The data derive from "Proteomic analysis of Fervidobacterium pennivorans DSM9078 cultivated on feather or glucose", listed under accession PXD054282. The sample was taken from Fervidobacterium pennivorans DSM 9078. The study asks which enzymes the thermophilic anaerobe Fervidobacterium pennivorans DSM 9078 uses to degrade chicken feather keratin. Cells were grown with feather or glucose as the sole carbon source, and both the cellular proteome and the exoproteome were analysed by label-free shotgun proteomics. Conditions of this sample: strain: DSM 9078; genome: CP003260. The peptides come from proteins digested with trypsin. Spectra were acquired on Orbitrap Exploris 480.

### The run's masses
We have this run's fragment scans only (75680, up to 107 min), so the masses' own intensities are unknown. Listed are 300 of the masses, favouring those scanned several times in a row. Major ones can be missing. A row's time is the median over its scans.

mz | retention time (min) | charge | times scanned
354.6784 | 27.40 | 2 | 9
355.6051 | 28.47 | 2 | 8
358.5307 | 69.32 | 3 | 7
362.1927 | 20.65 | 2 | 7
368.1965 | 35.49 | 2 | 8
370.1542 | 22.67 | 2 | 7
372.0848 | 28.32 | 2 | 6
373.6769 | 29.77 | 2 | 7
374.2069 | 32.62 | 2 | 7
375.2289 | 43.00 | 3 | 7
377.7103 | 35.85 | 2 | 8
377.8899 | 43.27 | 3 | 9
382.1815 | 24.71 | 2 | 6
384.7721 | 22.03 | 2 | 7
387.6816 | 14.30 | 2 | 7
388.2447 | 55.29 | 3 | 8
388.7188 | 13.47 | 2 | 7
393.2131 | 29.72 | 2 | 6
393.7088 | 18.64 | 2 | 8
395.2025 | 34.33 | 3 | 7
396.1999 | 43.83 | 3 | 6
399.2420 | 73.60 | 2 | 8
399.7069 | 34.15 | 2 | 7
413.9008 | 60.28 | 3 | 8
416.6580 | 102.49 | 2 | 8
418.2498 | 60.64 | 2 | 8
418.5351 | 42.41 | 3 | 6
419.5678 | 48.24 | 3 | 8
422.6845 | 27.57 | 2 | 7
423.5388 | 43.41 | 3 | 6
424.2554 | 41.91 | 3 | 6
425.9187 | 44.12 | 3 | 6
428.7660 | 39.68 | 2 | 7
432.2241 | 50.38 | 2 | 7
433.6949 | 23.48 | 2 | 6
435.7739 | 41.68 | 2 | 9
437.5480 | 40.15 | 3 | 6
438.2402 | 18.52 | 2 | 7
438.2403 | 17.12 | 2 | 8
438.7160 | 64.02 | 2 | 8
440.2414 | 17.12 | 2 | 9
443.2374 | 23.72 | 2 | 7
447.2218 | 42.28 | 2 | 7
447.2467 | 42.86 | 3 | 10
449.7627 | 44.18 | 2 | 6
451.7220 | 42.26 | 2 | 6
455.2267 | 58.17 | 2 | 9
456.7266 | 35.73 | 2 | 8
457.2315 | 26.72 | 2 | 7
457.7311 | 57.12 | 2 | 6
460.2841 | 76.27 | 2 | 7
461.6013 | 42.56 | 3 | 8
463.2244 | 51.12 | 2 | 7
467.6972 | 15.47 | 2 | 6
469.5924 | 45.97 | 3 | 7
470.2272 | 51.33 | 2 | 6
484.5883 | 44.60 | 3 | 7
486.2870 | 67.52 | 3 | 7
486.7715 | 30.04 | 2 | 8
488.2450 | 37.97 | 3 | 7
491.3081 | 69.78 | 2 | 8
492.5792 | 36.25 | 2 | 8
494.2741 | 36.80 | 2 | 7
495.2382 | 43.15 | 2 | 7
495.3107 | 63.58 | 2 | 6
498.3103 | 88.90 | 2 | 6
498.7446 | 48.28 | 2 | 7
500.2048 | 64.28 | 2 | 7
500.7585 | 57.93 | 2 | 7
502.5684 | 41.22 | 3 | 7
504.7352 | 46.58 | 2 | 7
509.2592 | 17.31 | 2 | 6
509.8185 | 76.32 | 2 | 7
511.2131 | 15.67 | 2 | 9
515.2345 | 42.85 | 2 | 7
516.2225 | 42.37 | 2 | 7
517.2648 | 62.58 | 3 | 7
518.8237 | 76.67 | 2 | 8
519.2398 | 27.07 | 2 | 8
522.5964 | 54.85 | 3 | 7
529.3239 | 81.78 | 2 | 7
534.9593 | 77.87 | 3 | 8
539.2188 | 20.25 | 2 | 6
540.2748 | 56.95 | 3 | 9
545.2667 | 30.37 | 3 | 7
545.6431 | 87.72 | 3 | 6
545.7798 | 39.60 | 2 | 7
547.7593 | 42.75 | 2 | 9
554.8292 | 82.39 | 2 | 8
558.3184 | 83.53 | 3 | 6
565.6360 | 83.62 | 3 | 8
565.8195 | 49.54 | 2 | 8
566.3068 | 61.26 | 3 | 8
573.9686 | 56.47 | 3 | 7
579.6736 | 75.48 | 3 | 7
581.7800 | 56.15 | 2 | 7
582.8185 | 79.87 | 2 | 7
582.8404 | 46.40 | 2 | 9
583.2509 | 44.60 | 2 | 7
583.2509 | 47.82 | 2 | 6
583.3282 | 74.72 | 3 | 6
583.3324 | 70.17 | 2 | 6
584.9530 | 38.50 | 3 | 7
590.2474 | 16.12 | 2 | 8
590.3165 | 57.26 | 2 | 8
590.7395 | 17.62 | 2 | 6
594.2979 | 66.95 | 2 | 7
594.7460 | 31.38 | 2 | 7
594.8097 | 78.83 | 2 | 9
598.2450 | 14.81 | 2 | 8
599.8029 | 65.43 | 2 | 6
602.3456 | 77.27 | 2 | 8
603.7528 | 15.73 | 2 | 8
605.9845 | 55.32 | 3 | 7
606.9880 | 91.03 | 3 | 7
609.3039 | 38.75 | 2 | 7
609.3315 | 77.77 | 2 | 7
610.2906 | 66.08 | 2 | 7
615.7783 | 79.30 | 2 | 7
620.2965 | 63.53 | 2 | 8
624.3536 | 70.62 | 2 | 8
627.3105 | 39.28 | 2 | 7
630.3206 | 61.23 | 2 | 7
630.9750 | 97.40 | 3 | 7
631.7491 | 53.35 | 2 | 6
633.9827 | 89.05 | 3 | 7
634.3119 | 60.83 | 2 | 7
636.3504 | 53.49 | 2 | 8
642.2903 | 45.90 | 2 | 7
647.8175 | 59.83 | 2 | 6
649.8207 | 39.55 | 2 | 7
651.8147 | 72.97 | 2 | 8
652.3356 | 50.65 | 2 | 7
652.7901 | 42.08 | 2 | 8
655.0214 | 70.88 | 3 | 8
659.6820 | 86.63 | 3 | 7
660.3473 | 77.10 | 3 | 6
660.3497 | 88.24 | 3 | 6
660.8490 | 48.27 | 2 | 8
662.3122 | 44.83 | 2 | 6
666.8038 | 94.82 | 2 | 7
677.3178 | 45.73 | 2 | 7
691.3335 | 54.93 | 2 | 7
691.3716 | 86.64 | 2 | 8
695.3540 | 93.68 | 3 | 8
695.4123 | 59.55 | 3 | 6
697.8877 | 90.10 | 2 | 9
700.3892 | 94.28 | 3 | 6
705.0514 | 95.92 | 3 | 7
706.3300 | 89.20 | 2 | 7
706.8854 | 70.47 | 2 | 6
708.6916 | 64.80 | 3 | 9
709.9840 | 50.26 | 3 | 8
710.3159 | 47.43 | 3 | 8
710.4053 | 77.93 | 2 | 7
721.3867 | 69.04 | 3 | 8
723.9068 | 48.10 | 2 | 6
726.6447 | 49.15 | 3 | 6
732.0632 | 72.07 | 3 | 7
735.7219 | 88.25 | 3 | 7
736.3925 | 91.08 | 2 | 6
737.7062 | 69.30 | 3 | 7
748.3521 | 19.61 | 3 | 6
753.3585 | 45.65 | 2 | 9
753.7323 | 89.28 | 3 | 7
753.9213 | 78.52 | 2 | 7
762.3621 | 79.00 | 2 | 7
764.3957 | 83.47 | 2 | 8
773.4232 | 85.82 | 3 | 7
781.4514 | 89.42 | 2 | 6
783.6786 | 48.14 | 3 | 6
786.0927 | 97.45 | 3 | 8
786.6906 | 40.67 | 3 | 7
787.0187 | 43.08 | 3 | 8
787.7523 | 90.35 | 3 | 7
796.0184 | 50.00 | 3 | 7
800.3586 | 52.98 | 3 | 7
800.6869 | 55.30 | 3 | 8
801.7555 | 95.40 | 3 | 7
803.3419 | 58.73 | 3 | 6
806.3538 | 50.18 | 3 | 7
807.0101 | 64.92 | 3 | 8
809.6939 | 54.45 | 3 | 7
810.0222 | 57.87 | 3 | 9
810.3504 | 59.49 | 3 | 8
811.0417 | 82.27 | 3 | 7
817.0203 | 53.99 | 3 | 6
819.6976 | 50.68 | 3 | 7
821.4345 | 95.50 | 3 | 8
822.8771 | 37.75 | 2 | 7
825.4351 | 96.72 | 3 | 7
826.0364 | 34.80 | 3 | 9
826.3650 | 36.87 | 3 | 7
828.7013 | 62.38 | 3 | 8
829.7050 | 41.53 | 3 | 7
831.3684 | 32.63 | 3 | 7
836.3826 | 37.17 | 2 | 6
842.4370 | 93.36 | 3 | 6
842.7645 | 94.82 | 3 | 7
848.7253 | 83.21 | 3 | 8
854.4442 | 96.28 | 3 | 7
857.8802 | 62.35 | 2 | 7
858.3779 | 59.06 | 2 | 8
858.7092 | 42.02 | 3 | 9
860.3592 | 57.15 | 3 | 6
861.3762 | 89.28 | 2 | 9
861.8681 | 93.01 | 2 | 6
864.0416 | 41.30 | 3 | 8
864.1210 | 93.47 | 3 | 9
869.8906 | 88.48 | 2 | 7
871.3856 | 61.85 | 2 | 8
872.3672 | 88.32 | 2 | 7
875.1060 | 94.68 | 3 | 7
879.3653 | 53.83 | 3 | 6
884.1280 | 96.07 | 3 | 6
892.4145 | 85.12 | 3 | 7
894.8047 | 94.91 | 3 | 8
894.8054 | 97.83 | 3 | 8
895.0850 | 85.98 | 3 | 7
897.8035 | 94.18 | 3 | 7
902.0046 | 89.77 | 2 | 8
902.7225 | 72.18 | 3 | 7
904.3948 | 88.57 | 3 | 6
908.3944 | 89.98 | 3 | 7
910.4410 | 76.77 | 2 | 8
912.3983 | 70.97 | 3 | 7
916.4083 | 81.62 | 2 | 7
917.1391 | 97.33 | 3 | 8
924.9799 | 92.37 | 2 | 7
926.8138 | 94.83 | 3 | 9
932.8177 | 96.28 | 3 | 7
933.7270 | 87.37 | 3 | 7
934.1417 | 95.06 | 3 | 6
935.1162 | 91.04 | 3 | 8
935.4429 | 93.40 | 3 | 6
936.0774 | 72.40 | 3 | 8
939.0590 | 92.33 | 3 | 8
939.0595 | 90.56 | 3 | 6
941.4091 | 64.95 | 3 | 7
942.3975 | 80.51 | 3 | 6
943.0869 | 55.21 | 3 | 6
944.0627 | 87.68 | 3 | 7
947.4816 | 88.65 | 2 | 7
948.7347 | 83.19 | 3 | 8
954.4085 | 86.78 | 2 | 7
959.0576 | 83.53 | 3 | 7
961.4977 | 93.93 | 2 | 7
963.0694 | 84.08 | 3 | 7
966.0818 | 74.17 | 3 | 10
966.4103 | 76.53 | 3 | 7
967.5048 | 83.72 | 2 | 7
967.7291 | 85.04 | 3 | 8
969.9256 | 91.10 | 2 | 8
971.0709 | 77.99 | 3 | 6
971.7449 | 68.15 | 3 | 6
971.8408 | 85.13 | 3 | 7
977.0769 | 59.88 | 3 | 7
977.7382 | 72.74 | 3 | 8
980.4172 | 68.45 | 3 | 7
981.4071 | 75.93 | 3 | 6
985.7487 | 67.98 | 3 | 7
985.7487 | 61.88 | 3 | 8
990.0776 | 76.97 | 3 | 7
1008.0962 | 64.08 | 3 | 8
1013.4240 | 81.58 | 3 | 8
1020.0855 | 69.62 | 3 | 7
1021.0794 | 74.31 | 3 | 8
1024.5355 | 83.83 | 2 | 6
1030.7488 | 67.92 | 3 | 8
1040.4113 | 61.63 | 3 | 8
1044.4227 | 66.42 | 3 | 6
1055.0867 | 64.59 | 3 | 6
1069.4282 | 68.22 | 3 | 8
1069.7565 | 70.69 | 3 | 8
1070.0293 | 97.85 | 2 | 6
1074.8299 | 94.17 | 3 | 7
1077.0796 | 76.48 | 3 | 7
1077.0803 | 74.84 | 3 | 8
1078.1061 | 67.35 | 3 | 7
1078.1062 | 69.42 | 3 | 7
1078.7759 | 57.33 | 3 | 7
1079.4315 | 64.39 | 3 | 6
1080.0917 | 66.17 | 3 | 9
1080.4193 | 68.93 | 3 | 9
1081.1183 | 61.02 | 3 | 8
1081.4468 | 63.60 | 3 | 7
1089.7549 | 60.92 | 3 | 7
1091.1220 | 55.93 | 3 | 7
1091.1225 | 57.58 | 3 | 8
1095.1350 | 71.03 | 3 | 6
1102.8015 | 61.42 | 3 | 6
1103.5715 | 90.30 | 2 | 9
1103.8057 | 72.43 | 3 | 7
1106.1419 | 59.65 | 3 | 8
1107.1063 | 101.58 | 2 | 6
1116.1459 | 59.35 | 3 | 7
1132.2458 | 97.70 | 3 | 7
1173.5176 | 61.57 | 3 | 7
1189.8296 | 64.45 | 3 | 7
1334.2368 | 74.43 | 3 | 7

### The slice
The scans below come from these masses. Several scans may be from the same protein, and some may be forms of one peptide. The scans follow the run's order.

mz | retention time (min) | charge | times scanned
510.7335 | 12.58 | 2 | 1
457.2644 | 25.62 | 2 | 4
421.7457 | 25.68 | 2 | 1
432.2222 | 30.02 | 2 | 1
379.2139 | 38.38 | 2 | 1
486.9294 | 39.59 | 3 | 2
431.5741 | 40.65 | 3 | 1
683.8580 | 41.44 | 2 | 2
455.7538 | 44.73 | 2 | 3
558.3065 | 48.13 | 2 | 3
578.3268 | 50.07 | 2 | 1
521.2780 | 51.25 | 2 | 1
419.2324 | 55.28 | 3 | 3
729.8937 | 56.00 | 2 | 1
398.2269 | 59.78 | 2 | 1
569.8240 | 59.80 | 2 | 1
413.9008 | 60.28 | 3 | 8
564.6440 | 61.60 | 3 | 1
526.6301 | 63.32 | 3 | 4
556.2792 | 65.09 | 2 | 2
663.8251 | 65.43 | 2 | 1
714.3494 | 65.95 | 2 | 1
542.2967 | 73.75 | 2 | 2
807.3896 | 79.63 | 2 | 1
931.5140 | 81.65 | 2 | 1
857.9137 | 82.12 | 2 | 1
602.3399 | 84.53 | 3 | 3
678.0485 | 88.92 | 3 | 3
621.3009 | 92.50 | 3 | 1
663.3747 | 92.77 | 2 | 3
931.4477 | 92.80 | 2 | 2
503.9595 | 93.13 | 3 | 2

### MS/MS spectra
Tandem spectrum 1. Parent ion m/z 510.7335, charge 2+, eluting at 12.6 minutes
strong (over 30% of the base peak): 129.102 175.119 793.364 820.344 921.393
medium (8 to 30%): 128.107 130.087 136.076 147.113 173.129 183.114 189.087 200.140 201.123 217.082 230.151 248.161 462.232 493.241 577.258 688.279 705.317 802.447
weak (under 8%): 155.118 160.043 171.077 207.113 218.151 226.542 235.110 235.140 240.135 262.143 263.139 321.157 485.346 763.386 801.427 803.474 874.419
Labelled peaks: 173.129 a2; 175.119 y1; 183.114 b2-H2O; 201.123 b2; 462.232 y4; 577.258 y5; 705.317 y6; 820.344 y7; 921.393 y8
Assignment: VTDQDSAER (prob. 0.99)
From: Flagellin (Ferpe_1849, H9UEF6)

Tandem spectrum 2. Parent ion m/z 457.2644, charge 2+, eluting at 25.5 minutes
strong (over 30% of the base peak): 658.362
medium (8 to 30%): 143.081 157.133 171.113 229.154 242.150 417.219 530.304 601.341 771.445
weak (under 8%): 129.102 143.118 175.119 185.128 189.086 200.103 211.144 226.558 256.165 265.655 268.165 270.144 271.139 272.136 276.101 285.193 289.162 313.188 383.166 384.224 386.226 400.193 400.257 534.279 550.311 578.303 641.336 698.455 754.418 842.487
Labelled peaks: 143.081 b2; 143.118 int(LG-CO); 157.133 int(AL-CO); 171.113 int(LG); 175.119 y1; 185.128 int(AL); 242.150 int(IQ); 256.165 b3; 265.655 y4++; 272.136 y2-NH3; 285.193 a4; 289.162 y2; 313.188 b4; 384.224 b5; 386.226 y7++; 400.193 y3-NH3; 417.219 y3; 530.304 y4; 601.341 y5; 641.336 y6-NH3; 658.362 y6; 754.418 y7-NH3; 771.445 y7; 842.487 y8
Assignment: AALGAIQNR (prob. 0.99)
From: Flagellin (Ferpe_1849, H9UEF6)

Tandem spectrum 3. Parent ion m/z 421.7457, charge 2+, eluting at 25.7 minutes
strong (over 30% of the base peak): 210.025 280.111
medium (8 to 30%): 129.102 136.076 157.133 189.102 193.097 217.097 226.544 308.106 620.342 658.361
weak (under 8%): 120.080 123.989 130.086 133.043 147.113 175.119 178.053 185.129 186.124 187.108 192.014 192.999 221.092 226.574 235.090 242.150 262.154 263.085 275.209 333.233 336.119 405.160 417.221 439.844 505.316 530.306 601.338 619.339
Compared with scan 2, the neutral mass is about 71.04 Da lighter. The peaks in common include scan 2's y1, y3, y4, y5 and y6. Moved by the same mass: that scan's b3 to 185.129 (b2 here), b4 to 242.150 (b3 here).
Labelled peaks: 157.133 a2; 175.119 y1; 185.129 b2; 242.150 b3; 417.221 y3; 530.306 y4; 601.338 y5; 658.361 y6
Assignment: ALGAIQNR (prob. 0.75); else other (prob. 0.25)
From: Flagellin (Ferpe_1849, H9UEF6), if the peptide is right

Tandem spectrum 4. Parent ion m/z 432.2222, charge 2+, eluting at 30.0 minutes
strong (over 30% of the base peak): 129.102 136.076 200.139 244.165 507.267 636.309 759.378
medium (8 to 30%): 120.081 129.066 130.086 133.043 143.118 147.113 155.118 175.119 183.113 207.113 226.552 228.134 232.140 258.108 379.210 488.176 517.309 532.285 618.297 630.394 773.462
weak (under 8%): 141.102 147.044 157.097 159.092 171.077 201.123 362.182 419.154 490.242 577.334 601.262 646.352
Labelled peaks: 120.081 immonium F; 175.119 y1; 200.139 a2; 228.134 b2; 232.140 y2; 362.182 y3-NH3; 379.210 y3; 490.242 y4-NH3; 507.267 y4; 618.297 y5-H2O; 636.309 y5
Assignment: NIEQFGR (prob. 0.99)
From: Flagellin (Ferpe_1849, H9UEF6)

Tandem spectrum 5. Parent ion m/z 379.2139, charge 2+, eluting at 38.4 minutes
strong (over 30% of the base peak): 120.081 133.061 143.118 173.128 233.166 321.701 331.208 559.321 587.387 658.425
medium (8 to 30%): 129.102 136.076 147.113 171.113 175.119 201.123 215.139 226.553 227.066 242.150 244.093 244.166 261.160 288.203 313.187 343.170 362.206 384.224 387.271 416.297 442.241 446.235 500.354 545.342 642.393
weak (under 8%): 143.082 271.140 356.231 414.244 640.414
Relative to scan 2, the neutral mass is about 156.10 Da lighter. Shared peaks include that scan's b2, b4 and b5. Moved by the same mass: that scan's y2 to 133.061 (y1 here).
Labelled peaks: 133.061 y1; 143.082 b2; 244.093 y2-NH3; 313.187 b4; 356.231 a5; 384.224 b5
Assignment: AALGAIQN (prob. 0.65); else other (prob. 0.35)
From: Flagellin (Ferpe_1849, H9UEF6), if the peptide is right

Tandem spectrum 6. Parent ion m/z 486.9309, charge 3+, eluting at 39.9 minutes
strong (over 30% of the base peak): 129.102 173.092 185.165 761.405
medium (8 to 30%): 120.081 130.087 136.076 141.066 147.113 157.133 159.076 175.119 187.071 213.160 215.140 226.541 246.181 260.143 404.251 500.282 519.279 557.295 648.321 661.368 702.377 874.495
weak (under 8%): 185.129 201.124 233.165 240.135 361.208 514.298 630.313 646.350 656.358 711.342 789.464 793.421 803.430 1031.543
Labelled peaks: 129.102 y1-H2O; 130.087 y1-NH3; 147.113 y1; 159.076 a2; 187.071 b2; 246.181 y2; 361.208 y3; 557.295 b5; 648.321 b13-NH3++; 656.358 b6; 702.377 y7; 803.430 y8; 1031.543 y10
Assignment: ADIKEVTGGNIDVK (prob. 0.99)
From: Flagellin (Ferpe_1849, H9UEF6)

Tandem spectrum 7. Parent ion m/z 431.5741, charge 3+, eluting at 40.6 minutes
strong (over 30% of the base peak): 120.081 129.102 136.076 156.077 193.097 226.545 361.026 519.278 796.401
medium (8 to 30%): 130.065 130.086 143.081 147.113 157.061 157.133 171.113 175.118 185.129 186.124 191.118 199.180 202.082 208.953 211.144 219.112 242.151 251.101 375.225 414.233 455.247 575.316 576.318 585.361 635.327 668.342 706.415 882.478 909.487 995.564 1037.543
Compared with scan 2, the neutral mass is about 379.19 Da heavier. Shared peaks include scan 2's b2. Shifted by that mass, divided by the ion's charge: that scan's y2 to 668.342 (y5 here), y3 to 796.401 (y6 here), y4 to 909.487 (y7 here), y4++ to 455.247 (y7++ here), y6 to 1037.543 (y9 here).
Labelled peaks: 143.081 b2; 156.077 y1; 242.151 int(ALG); 455.247 y7++; 519.278 y9++; 668.342 y5; 796.401 y6; 909.487 y7; 1037.543 y9
Assignment: AALGAIQNRLEH (prob. 0.99)
From: Flagellin (Ferpe_1849, H9UEF6)

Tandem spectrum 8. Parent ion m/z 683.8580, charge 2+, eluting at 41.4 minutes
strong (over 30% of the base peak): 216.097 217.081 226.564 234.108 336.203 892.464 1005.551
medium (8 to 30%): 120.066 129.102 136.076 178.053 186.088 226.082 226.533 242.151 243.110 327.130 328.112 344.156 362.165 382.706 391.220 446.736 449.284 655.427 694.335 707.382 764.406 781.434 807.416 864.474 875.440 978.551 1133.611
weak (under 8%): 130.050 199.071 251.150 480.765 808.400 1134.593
Labelled peaks: 120.066 y1; 186.088 int(GQ); 216.097 y2-H2O; 217.081 y2-NH3; 234.108 y2; 242.151 int(QI); 243.110 int(QN); 251.150 int(HI); 336.203 b3; 344.156 y3-H2O; 362.165 y3; 382.706 b8++; 446.736 b9++; 449.284 b4; 707.382 b7; 764.406 b8; 864.474 a9; 875.440 b9-NH3; 892.464 b9; 1005.551 b10; 1133.611 b11
Assignment: VVHIGSNGQIQNT (prob. 0.99)
From: Flagellin (Ferpe_1849, H9UEF6)

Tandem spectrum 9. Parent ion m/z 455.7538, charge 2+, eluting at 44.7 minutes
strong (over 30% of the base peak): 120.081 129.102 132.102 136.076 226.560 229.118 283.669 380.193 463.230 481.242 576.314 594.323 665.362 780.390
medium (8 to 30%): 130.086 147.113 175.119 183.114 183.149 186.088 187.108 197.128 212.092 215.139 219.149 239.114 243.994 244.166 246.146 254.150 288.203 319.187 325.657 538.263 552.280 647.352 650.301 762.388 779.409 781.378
Labelled peaks: 132.102 y1; 186.088 int(AN); 215.139 a2; 229.118 y2-NH3; 239.114 int(HT); 246.146 y2; 380.193 b3; 463.230 b4-H2O; 481.242 b4; 576.314 b5-H2O; 594.323 b5; 647.352 b6-H2O; 665.362 b6; 762.388 b7-NH3; 779.409 b7; 780.390 y7-NH3
Assignment: LEHTIANL (prob. 0.99)
From: Flagellin (Ferpe_1849, H9UEF6)

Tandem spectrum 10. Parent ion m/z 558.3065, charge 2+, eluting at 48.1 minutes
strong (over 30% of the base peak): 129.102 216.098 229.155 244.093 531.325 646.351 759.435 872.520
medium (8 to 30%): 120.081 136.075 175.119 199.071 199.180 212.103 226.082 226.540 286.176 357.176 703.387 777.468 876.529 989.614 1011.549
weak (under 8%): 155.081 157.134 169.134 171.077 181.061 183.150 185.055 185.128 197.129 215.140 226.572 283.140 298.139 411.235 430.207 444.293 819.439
Labelled peaks: 175.119 y1; 216.098 a2; 226.082 b2-H2O; 244.093 b2; 357.176 b3; 444.293 y4; 531.325 y5; 646.351 y6; 759.435 y7; 872.520 y8
Assignment: NEIIDSAVVR (prob. 0.99)
From: Flagellin (Ferpe_1849, H9UEF6)

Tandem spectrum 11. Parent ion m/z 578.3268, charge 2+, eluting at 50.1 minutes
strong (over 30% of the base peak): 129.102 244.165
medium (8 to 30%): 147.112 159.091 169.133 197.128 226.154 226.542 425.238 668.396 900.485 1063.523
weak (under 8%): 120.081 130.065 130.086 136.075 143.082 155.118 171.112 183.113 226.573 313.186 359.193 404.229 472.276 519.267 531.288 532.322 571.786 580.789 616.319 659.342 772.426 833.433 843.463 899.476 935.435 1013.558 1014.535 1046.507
Compared with scan 7, this peptide measures about 137.06 Da lighter. Shared peaks include that scan's b2. Shifted by that mass: that scan's y5 to 531.288 (y4 here), y6 to 659.342 (y5 here), y7 to 772.426 (y6 here), y9 to 900.485 (y8 here).
Labelled peaks: 143.082 b2; 313.186 b4; 531.288 y4; 659.342 y5; 772.426 y6; 843.463 y7; 900.485 y8; 1013.558 y9
Assignment: AALGAIQNRLE (prob. 0.90)
From: Flagellin (Ferpe_1849, H9UEF6)

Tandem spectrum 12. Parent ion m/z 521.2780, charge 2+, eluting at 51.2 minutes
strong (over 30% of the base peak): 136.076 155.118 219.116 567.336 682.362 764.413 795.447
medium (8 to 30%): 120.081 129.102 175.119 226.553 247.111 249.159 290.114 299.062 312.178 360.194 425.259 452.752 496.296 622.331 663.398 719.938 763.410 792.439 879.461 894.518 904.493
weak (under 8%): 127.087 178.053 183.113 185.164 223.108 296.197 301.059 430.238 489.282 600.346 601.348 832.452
Labelled peaks: 175.119 y1; 183.113 b2-CH4SO; 219.116 a2; 247.111 b2; 296.197 b3-CH4SO; 312.178 y2; 360.194 b3; 425.259 y3; 489.282 precursor-CH4SO++; 496.296 y4; 567.336 y5; 682.362 y6; 795.447 y7; 894.518 y8
Assignment: M(ox)VLDAAIHR (prob. 0.99)
From: Flagellin (Ferpe_1849, H9UEF6)

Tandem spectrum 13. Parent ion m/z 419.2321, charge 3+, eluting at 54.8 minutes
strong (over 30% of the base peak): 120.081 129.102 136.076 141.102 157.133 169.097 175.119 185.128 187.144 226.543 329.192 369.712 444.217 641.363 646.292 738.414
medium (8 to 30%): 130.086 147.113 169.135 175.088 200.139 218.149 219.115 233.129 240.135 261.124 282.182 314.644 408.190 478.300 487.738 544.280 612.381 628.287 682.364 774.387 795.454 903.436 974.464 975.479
Against scan 12, the neutral mass is about 214.13 Da heavier. Recurring here: that scan's y1, y6 and y7.
Labelled peaks: 175.119 y1; 187.144 a2; 682.364 y6; 795.454 y7
Assignment: TIM(ox)VLDAAIHR (prob. 0.90)
From: Flagellin (Ferpe_1849, H9UEF6)

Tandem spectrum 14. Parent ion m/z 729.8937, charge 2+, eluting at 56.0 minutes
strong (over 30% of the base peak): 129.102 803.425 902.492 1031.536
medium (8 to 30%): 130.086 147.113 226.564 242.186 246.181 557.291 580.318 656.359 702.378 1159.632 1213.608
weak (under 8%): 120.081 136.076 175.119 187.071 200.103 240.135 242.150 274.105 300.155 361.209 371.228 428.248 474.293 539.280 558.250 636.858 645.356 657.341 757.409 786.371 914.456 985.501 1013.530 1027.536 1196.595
Same neutral mass as scan 6, in a different charge state, but 16 min later. The peaks in common include that scan's b5, b6, y1, y2, y3, y7, y8 and y10.
Labelled peaks: 129.102 y1-H2O; 130.086 y1-NH3; 147.113 y1; 187.071 b2; 242.186 int(IK); 246.181 y2; 300.155 b3; 361.209 y3; 371.228 int(IKE); 428.248 b4; 474.293 y4; 539.280 b5-H2O; 557.291 b5; 580.318 y11++; 636.858 y12++; 645.356 y6; 656.359 b6; 702.378 y7; 757.409 b7; 803.425 y8; 902.492 y9; 985.501 b10; 1013.530 y10-H2O; 1031.536 y10; 1159.632 y11; 1213.608 b12
Assignment: ADIKEVTGGNIDVK (prob. 0.99)
From: Flagellin (Ferpe_1849, H9UEF6)

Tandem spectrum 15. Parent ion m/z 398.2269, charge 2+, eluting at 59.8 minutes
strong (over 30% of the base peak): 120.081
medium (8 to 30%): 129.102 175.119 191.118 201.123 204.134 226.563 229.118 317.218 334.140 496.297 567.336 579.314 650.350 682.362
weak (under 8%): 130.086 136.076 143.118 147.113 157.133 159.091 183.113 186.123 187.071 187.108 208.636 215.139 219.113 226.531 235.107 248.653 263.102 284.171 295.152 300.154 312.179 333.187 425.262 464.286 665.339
Against scan 12, this peptide measures about 246.10 Da lighter. Recurring here: that scan's y1, y2, y3, y4, y5 and y6.
Labelled peaks: 175.119 y1; 201.123 a2; 229.118 b2; 248.653 y4++; 284.171 y5++; 295.152 y2-NH3; 300.154 b3; 312.179 y2; 425.262 y3; 496.297 y4; 567.336 y5; 665.339 y6-NH3; 682.362 y6
Assignment: LDAAIHR (prob. 0.99)
From: Flagellin (Ferpe_1849, H9UEF6)

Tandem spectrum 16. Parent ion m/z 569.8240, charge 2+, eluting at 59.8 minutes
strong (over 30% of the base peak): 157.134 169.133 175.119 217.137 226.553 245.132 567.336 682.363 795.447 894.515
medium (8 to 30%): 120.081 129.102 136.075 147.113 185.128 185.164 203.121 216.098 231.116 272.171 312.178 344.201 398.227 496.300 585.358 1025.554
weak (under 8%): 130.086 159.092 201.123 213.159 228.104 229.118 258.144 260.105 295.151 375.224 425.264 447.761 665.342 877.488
Compared with scan 15, the neutral mass is about 343.19 Da heavier. Shared peaks include that scan's y1, y2, y3, y4, y5 and y6.
Labelled peaks: 157.134 int(AI-CO); 175.119 y1; 185.128 int(AI); 185.164 int(VL-CO); 201.123 int(LD-CO); 203.121 int(MV-CO); 213.159 int(VL); 217.137 a2; 229.118 int(LD); 231.116 int(MV); 245.132 b2; 295.151 y2-NH3; 312.178 y2; 344.201 b3; 398.227 y7++; 425.264 y3; 447.761 y8++; 496.300 y4; 567.336 y5; 665.342 y6-NH3; 682.363 y6; 795.447 y7; 877.488 y8-NH3; 894.515 y8; 1025.554 y9
Assignment: IMVLDAAIHR (prob. 0.99)
From: Flagellin (Ferpe_1849, H9UEF6)

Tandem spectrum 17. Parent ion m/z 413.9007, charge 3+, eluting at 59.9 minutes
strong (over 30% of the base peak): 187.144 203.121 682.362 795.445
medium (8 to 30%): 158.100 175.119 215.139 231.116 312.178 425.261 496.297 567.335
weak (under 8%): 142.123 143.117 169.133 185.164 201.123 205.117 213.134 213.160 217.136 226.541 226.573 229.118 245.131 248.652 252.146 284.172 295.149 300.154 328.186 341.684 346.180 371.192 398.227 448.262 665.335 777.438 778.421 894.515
Relative to scan 13, the neutral mass is about 15.99 Da lighter. Recurring here: that scan's y1, y6 and y7.
Labelled peaks: 175.119 y1; 185.164 int(VL-CO); 187.144 a2; 201.123 int(LD-CO); 203.121 int(MV-CO); 213.134 y3++; 213.160 int(VL); 215.139 b2; 217.136 int(IM-CO); 229.118 int(LD); 231.116 int(MV); 245.131 int(IM); 248.652 y4++; 284.172 y5++; 295.149 y2-NH3; 300.154 int(LDA); 312.178 y2; 328.186 int(VLD); 341.684 y6++; 346.180 b3; 371.192 int(LDAA); 398.227 y7++; 425.261 y3; 496.297 y4; 567.335 y5; 665.335 y6-NH3; 682.362 y6; 777.438 y7-H2O; 778.421 y7-NH3; 795.445 y7; 894.515 y8
Assignment: TIMVLDAAIHR (prob. 0.99)
From: Flagellin (Ferpe_1849, H9UEF6)

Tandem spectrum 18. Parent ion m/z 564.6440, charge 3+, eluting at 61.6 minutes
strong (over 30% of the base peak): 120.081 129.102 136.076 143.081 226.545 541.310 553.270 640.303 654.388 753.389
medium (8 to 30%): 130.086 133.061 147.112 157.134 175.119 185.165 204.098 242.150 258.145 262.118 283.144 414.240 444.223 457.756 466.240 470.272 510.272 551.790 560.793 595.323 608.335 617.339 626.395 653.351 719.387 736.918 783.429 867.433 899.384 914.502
Labelled peaks: 133.061 y1; 143.081 b2; 204.098 y2; 608.335 b7-NH3
Assignment: AALGAIQNRLEHTIAN (prob. 0.45); else other (prob. 0.55)
From: Flagellin (Ferpe_1849, H9UEF6), if the peptide is right

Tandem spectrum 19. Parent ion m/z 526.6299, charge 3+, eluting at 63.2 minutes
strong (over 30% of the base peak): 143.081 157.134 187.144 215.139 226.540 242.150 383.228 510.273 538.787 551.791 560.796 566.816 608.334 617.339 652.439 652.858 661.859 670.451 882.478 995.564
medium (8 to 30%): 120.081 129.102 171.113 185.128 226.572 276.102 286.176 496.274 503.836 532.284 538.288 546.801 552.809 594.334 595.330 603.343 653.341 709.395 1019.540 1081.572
Relative to scan 7, the neutral mass is about 285.17 Da heavier. The peaks in common include that scan's b2. Moved by the same mass, divided by the ion's charge: scan 7's y6 to 1081.572 (y9 here), y9++ to 661.859 (y12++ here).
Labelled peaks: 143.081 b2; 185.128 y2-H2O; 242.150 int(ALG); 286.176 y3-H2O; 532.284 y9-H2O++; 608.334 b7-NH3; 652.858 y12-H2O++; 653.341 y12-NH3++; 661.859 y12++; 709.395 y13-H2O++; 1081.572 y9
Assignment: AALGAIQNRLEHTIA (prob. 0.60); else other (prob. 0.40)
From: Flagellin (Ferpe_1849, H9UEF6), if the peptide is right

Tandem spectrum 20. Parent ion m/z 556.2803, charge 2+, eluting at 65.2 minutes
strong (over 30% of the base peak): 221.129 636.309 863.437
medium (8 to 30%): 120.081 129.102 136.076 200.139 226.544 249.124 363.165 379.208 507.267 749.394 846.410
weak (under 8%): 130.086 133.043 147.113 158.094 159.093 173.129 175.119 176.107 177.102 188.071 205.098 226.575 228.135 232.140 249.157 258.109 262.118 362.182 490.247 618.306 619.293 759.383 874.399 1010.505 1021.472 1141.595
Against scan 4, this peptide measures about 248.12 Da heavier. Shared peaks include that scan's y1, y2, y3, y4 and y5.
Labelled peaks: 120.081 immonium F; 158.094 y1-NH3; 175.119 y1; 177.102 int(FG-CO); 200.139 int(NI-CO); 205.098 int(FG); 221.129 a2; 228.135 int(NI); 232.140 y2; 249.124 b2; 258.109 int(EQ); 262.118 int(FN); 362.182 y3-NH3; 363.165 b3; 379.208 y3; 507.267 y4; 636.309 y5; 749.394 y6; 846.410 y7-NH3; 863.437 y7; 1010.505 y8
Assignment: TFNIEQFGR (prob. 0.99)
From: Flagellin (Ferpe_1849, H9UEF6)

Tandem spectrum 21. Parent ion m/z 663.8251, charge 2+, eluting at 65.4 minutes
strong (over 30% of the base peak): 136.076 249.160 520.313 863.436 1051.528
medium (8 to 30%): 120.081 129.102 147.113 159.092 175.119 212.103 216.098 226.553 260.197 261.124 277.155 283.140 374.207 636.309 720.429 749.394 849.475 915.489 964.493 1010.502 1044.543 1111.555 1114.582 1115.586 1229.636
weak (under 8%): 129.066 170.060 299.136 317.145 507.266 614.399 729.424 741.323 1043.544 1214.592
Compared with scan 20, the neutral mass is about 215.09 Da heavier. Recurring here: that scan's y1, y4, y5, y6, y7 and y8.
Labelled peaks: 120.081 immonium F; 175.119 y1; 216.098 b2; 299.136 b3-H2O; 317.145 b3; 507.266 y4; 636.309 y5; 749.394 y6; 863.436 y7; 1010.502 y8; 1111.555 y9
Assignment: TNTFNIEQFGR (prob. 0.99)
From: Flagellin (Ferpe_1849, H9UEF6)

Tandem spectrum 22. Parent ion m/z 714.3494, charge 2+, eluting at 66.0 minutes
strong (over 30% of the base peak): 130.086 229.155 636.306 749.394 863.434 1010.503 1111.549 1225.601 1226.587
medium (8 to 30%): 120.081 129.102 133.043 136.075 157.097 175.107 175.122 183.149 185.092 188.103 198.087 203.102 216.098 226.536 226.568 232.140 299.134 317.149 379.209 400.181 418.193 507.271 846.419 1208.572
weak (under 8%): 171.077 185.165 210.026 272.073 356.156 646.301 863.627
Relative to scan 21, this peptide measures about 101.05 Da heavier. The peaks in common include that scan's y1, y4, y5, y6, y7, y8 and y9. Shifted by that mass: that scan's b2 to 317.149 (b3 here), b3 to 418.193 (b4 here).
Labelled peaks: 120.081 immonium F; 175.107 a2; 175.122 y1; 185.092 b2-H2O; 188.103 int(TN-CO); 198.087 int(TN-H2O); 203.102 b2; 216.098 int(TN); 232.140 y2; 299.134 b3-H2O; 317.149 b3; 379.209 y3; 400.181 b4-H2O; 418.193 b4; 507.271 y4; 636.306 y5; 749.394 y6; 846.419 y7-NH3; 863.434 y7; 1010.503 y8; 1111.549 y9; 1208.572 y10-NH3; 1225.601 y10
Assignment: TTNTFNIEQFGR (prob. 0.99)
From: Flagellin (Ferpe_1849, H9UEF6)

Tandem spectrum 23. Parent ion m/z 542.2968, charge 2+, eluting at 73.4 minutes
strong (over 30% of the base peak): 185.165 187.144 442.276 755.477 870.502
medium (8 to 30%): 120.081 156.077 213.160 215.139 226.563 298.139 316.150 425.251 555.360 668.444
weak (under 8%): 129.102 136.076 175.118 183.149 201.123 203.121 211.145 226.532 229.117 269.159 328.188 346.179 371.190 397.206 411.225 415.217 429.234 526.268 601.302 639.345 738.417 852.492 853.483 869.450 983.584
Relative to scan 17, the neutral mass is about 156.10 Da lighter. Shared peaks include that scan's b2 and b3. Moved by the same mass: scan 17's y2 to 156.077 (y1 here), y3 to 269.159 (y2 here), y6 to 526.268 (y5 here), y7 to 639.345 (y6 here), y8 to 738.417 (y7 here).
Labelled peaks: 156.077 y1; 187.144 a2; 215.139 b2; 269.159 y2; 328.188 int(VLD); 346.179 b3; 371.190 int(LDAA); 526.268 y5; 639.345 y6; 738.417 y7; 869.450 y8
Assignment: TIMVLDAAIH (prob. 0.90)
From: Flagellin (Ferpe_1849, H9UEF6)

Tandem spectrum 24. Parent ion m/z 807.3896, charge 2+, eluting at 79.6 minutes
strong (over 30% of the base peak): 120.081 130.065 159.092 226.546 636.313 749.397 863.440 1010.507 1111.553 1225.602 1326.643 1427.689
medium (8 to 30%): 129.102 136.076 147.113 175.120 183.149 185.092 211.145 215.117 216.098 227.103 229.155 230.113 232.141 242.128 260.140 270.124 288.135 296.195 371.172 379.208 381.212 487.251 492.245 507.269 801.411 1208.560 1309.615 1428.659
Relative to scan 22, the neutral mass is about 186.08 Da heavier. The peaks in common include scan 22's y3, y4, y5, y6, y7, y8, y9 and y10.
Labelled peaks: 120.081 immonium F; 159.092 immonium W; 175.120 y1; 215.117 y2-NH3; 216.098 int(TN); 232.141 y2; 260.140 a2; 270.124 b2-H2O; 288.135 b2; 371.172 b3-H2O; 379.208 y3; 507.269 y4; 636.313 y5; 749.397 y6; 863.440 y7; 1010.507 y8; 1111.553 y9; 1208.560 y10-NH3; 1225.602 y10; 1309.615 y11-NH3; 1326.643 y11; 1427.689 y12
Assignment: WTTNTFNIEQFGR (prob. 0.99)
From: Flagellin (Ferpe_1849, H9UEF6)

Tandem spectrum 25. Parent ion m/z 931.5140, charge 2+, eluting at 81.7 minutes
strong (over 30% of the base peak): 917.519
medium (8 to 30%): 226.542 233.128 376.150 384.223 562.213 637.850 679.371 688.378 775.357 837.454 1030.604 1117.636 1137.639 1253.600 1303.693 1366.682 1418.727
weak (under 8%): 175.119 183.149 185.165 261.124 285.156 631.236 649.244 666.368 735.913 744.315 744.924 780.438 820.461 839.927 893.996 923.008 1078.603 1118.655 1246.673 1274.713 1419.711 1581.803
Labelled peaks: 285.156 y3-H2O; 384.223 b5; 637.850 b12++; 679.371 b13-H2O++; 688.378 b13++; 735.913 b14-H2O++; 744.924 b14++; 780.438 b15++; 837.454 b16++; 893.996 b17++; 923.008 precursor-NH3++; 1137.639 b11; 1274.713 b12
Assignment: AALGAIQNRLEHTIANLG (prob. 0.90)
From: Flagellin (Ferpe_1849, H9UEF6)

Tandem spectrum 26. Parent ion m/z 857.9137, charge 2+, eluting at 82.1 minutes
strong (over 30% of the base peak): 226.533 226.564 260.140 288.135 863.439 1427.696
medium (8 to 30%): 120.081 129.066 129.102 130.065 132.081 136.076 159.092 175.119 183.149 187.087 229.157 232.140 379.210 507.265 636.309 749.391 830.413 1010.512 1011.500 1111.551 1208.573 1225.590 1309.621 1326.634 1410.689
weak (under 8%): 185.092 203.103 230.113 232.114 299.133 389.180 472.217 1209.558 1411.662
Compared with scan 24, the neutral mass is about 101.05 Da heavier. Recurring here: that scan's y5, y6, y7, y8, y9, y10, y11 and y12. Moved by the same mass: that scan's b2 to 389.180 (b3 here).
Labelled peaks: 120.081 immonium F; 159.092 immonium W; 175.119 y1; 185.092 int(TT-H2O); 203.103 int(TT); 232.140 y2; 260.140 a2; 288.135 b2; 379.210 y3; 389.180 b3; 472.217 b4-H2O; 507.265 y4; 636.309 y5; 749.391 y6; 863.439 y7; 1010.512 y8; 1111.551 y9; 1208.573 b10; 1225.590 y10; 1309.621 y11-NH3; 1326.634 y11; 1410.689 y12-NH3; 1427.696 y12
Assignment: TWTTNTFNIEQFGR (prob. 0.99)
From: Flagellin (Ferpe_1849, H9UEF6)

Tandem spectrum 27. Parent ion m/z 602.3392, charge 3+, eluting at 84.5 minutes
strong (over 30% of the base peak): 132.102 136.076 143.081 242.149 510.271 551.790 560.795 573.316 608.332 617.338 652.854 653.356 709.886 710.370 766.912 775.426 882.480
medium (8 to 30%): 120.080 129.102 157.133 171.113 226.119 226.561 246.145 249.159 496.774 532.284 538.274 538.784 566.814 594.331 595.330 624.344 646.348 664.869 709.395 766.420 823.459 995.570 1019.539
Labelled peaks: 132.102 y1; 143.081 b2; 242.149 int(ALG); 246.145 y2; 608.332 b7-NH3; 646.348 y11-NH3++; 766.420 y14-H2O++; 766.912 y14-NH3++; 775.426 y14++; 823.459 y15-NH3++
Assignment: AALGAIQNRLEHTIANL (prob. 0.70); else other (prob. 0.30)
From: Flagellin (Ferpe_1849, H9UEF6), if the peptide is right

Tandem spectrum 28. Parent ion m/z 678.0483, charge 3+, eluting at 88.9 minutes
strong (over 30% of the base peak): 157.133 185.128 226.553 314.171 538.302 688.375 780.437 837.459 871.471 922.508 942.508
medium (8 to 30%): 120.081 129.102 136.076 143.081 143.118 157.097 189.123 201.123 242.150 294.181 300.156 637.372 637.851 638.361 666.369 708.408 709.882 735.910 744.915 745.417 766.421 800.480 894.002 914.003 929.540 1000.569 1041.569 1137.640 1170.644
Compared with scan 25, the neutral mass is about 170.11 Da heavier. The peaks in common include that scan's b11, b12++, b13++, b14++, b15++, b16++ and b17++.
Labelled peaks: 143.081 b2; 189.123 y2; 242.150 int(ALG); 637.851 b12++; 638.361 y12-H2O++; 688.375 b13++; 735.910 b14-H2O++; 744.915 b14++; 745.417 b14++ M+1; 780.437 b15++; 837.459 b16++; 894.002 b17++; 914.003 b18-NH3++; 922.508 b18++; 1137.640 b11
Assignment: AALGAIQNRLEHTIANLGVA (prob. 0.90)
From: Flagellin (Ferpe_1849, H9UEF6)

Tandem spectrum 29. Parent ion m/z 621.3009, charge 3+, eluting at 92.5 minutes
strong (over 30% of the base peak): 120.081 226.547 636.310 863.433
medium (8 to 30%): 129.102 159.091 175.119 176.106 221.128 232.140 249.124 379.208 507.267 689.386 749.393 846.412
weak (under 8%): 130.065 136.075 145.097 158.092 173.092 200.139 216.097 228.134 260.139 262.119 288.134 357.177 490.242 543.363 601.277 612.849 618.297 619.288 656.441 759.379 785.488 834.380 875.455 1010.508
Relative to scan 26, this peptide measures about 147.07 Da heavier. Recurring here: that scan's y1, y2, y3, y4, y5, y6, y7 and y8.
Labelled peaks: 120.081 immonium F; 158.092 y1-NH3; 159.091 immonium W; 175.119 y1; 200.139 int(NI-CO); 216.097 int(TN); 221.128 a2; 228.134 int(NI); 232.140 y2; 249.124 b2; 260.139 int(TW-CO); 262.119 int(FN); 288.134 int(TW); 357.177 int(NIE); 379.208 y3; 490.242 y4-NH3; 507.267 y4; 618.297 y5-H2O; 619.288 b5-H2O; 636.310 y5; 749.393 y6; 834.380 b7-H2O; 846.412 y7-NH3; 863.433 y7; 1010.508 y8
Assignment: FTWTTNTFNIEQFGR (prob. 0.99)
From: Flagellin (Ferpe_1849, H9UEF6)

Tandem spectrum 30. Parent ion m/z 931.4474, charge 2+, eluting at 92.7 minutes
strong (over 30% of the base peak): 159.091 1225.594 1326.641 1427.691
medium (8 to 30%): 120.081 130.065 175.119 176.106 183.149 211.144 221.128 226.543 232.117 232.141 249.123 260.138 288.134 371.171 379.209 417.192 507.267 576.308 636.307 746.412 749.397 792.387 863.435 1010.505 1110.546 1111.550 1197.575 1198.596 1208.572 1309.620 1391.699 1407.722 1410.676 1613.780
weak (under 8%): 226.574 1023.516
Same neutral mass as scan 29, in a different charge state and at about the same time. The peaks in common include scan 29's y1, y2, y3, y4, y5, y6, y7 and y8.
Labelled peaks: 120.081 immonium F; 159.091 immonium W; 175.119 y1; 221.128 a2; 232.141 y2; 249.123 b2; 260.138 int(TW-CO); 288.134 int(TW); 379.209 y3; 417.192 b3-H2O; 507.267 y4; 636.307 y5; 749.397 y6; 863.435 y7; 1010.505 y8; 1111.550 y9; 1208.572 b10-H2O; 1225.594 y10; 1309.620 y11-NH3; 1326.641 y11; 1410.676 y12-NH3; 1427.691 y12; 1613.780 y13
Assignment: FTWTTNTFNIEQFGR (prob. 0.99)
From: Flagellin (Ferpe_1849, H9UEF6)

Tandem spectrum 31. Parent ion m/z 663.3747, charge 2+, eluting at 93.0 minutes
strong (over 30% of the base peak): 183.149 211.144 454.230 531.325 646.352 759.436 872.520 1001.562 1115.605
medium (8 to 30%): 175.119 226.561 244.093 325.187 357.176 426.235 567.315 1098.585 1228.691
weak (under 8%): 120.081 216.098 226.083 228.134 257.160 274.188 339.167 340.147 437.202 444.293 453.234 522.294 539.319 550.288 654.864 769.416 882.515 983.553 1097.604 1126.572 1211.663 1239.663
Against scan 10, this peptide measures about 210.14 Da heavier. Shared peaks include that scan's y1, y4, y5, y6, y7 and y8. Shifted by that mass: that scan's b2 to 454.230 (b4 here), b3 to 567.315 (b5 here).
Labelled peaks: 175.119 y1; 183.149 a2; 211.144 b2; 216.098 int(NE-CO); 226.083 int(NE-H2O); 228.134 int(LN); 244.093 int(NE); 257.160 y2-NH3; 274.188 y2; 325.187 b3; 339.167 int(LNE-H2O); 357.176 int(LNE); 426.235 a4; 437.202 b4-NH3; 444.293 y4; 454.230 b4; 531.325 y5; 539.319 a5; 550.288 b5-NH3; 567.315 b5; 646.352 y6; 654.864 precursor-NH3++; 759.436 y7; 872.520 y8; 983.553 y9-H2O; 1001.562 y9; 1097.604 y10-H2O; 1098.585 y10-NH3; 1115.605 y10; 1211.663 y11-NH3; 1228.691 y11
Assignment: PLNEIIDSAVVR (prob. 0.99)
From: Flagellin (Ferpe_1849, H9UEF6)

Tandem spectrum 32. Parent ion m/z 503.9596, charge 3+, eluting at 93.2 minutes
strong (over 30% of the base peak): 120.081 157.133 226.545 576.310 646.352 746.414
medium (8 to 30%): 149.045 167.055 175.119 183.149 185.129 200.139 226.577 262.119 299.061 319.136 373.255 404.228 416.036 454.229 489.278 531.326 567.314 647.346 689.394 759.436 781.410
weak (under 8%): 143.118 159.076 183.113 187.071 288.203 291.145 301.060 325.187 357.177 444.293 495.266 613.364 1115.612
Relative to scan 31, the neutral mass is about 184.12 Da heavier. Recurring here: that scan's y1, y4, y5, y6, y7 and y10.
Labelled peaks: 157.133 a2; 175.119 y1; 185.129 b2; 325.187 int(PLN); 357.177 int(LNE); 373.255 y3; 444.293 y4; 454.229 int(PLNE); 531.326 y5; 567.314 int(PLNEI); 646.352 y6; 759.436 y7; 1115.612 y10
Assignment: ALPLNEIIDSAVVR (prob. 0.99)
From: Flagellin (Ferpe_1849, H9UEF6)

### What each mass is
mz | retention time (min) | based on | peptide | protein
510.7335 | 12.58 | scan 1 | VTDQDSAER | Flagellin (H9UEF6)
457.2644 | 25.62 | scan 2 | AALGAIQNR | Flagellin (H9UEF6)
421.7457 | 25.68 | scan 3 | ALGAIQNR (uncertain) | Flagellin (H9UEF6), if the peptide is right
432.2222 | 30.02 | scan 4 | NIEQFGR | Flagellin (H9UEF6)
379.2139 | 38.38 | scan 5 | AALGAIQN (uncertain) | Flagellin (H9UEF6), if the peptide is right
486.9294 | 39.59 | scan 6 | ADIKEVTGGNIDVK | Flagellin (H9UEF6)
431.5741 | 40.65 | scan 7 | AALGAIQNRLEH | Flagellin (H9UEF6)
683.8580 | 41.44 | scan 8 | VVHIGSNGQIQNT | Flagellin (H9UEF6)
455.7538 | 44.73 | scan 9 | LEHTIANL | Flagellin (H9UEF6)
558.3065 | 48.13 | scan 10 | NEIIDSAVVR | Flagellin (H9UEF6)
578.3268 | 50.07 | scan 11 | AALGAIQNRLE | Flagellin (H9UEF6)
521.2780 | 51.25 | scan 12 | M(ox)VLDAAIHR | Flagellin (H9UEF6)
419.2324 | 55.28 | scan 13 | TIM(ox)VLDAAIHR | Flagellin (H9UEF6)
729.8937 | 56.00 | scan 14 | ADIKEVTGGNIDVK | Flagellin (H9UEF6)
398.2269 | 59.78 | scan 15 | LDAAIHR | Flagellin (H9UEF6)
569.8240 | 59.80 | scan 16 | IMVLDAAIHR | Flagellin (H9UEF6)
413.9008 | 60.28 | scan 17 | TIMVLDAAIHR | Flagellin (H9UEF6)
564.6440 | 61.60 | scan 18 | AALGAIQNRLEHTIAN (only a guess) | Flagellin (H9UEF6), if the peptide is right
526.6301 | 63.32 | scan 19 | AALGAIQNRLEHTIA (uncertain) | Flagellin (H9UEF6), if the peptide is right
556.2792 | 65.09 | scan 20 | TFNIEQFGR | Flagellin (H9UEF6)
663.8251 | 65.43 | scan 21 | TNTFNIEQFGR | Flagellin (H9UEF6)
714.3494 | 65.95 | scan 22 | TTNTFNIEQFGR | Flagellin (H9UEF6)
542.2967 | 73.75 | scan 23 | TIMVLDAAIH | Flagellin (H9UEF6)
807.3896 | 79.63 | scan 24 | WTTNTFNIEQFGR | Flagellin (H9UEF6)
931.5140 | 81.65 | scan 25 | AALGAIQNRLEHTIANLG | Flagellin (H9UEF6)
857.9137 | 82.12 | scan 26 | TWTTNTFNIEQFGR | Flagellin (H9UEF6)
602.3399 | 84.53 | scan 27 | AALGAIQNRLEHTIANL (uncertain) | Flagellin (H9UEF6), if the peptide is right
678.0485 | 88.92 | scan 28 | AALGAIQNRLEHTIANLGVA | Flagellin (H9UEF6)
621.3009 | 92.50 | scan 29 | FTWTTNTFNIEQFGR | Flagellin (H9UEF6)
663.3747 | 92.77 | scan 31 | PLNEIIDSAVVR | Flagellin (H9UEF6)
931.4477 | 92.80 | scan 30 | FTWTTNTFNIEQFGR | Flagellin (H9UEF6)
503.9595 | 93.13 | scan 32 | ALPLNEIIDSAVVR | Flagellin (H9UEF6)

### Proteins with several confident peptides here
- Scans 1, 2, 4, 6, 7, 8, 9, 10, 11, 12, 13, 14, 15, 16, 17, 20, 21, 22, 23, 24, 25, 26, 28, 29, 30, 31 and 32: 24 peptides of Flagellin (Ferpe_1849, H9UEF6). These scans cover residues 147-160, 191-203, 220-248, 292-311 and 317-336 of its 388 residues. Scans 3, 5, 18, 19 and 27 may belong here too.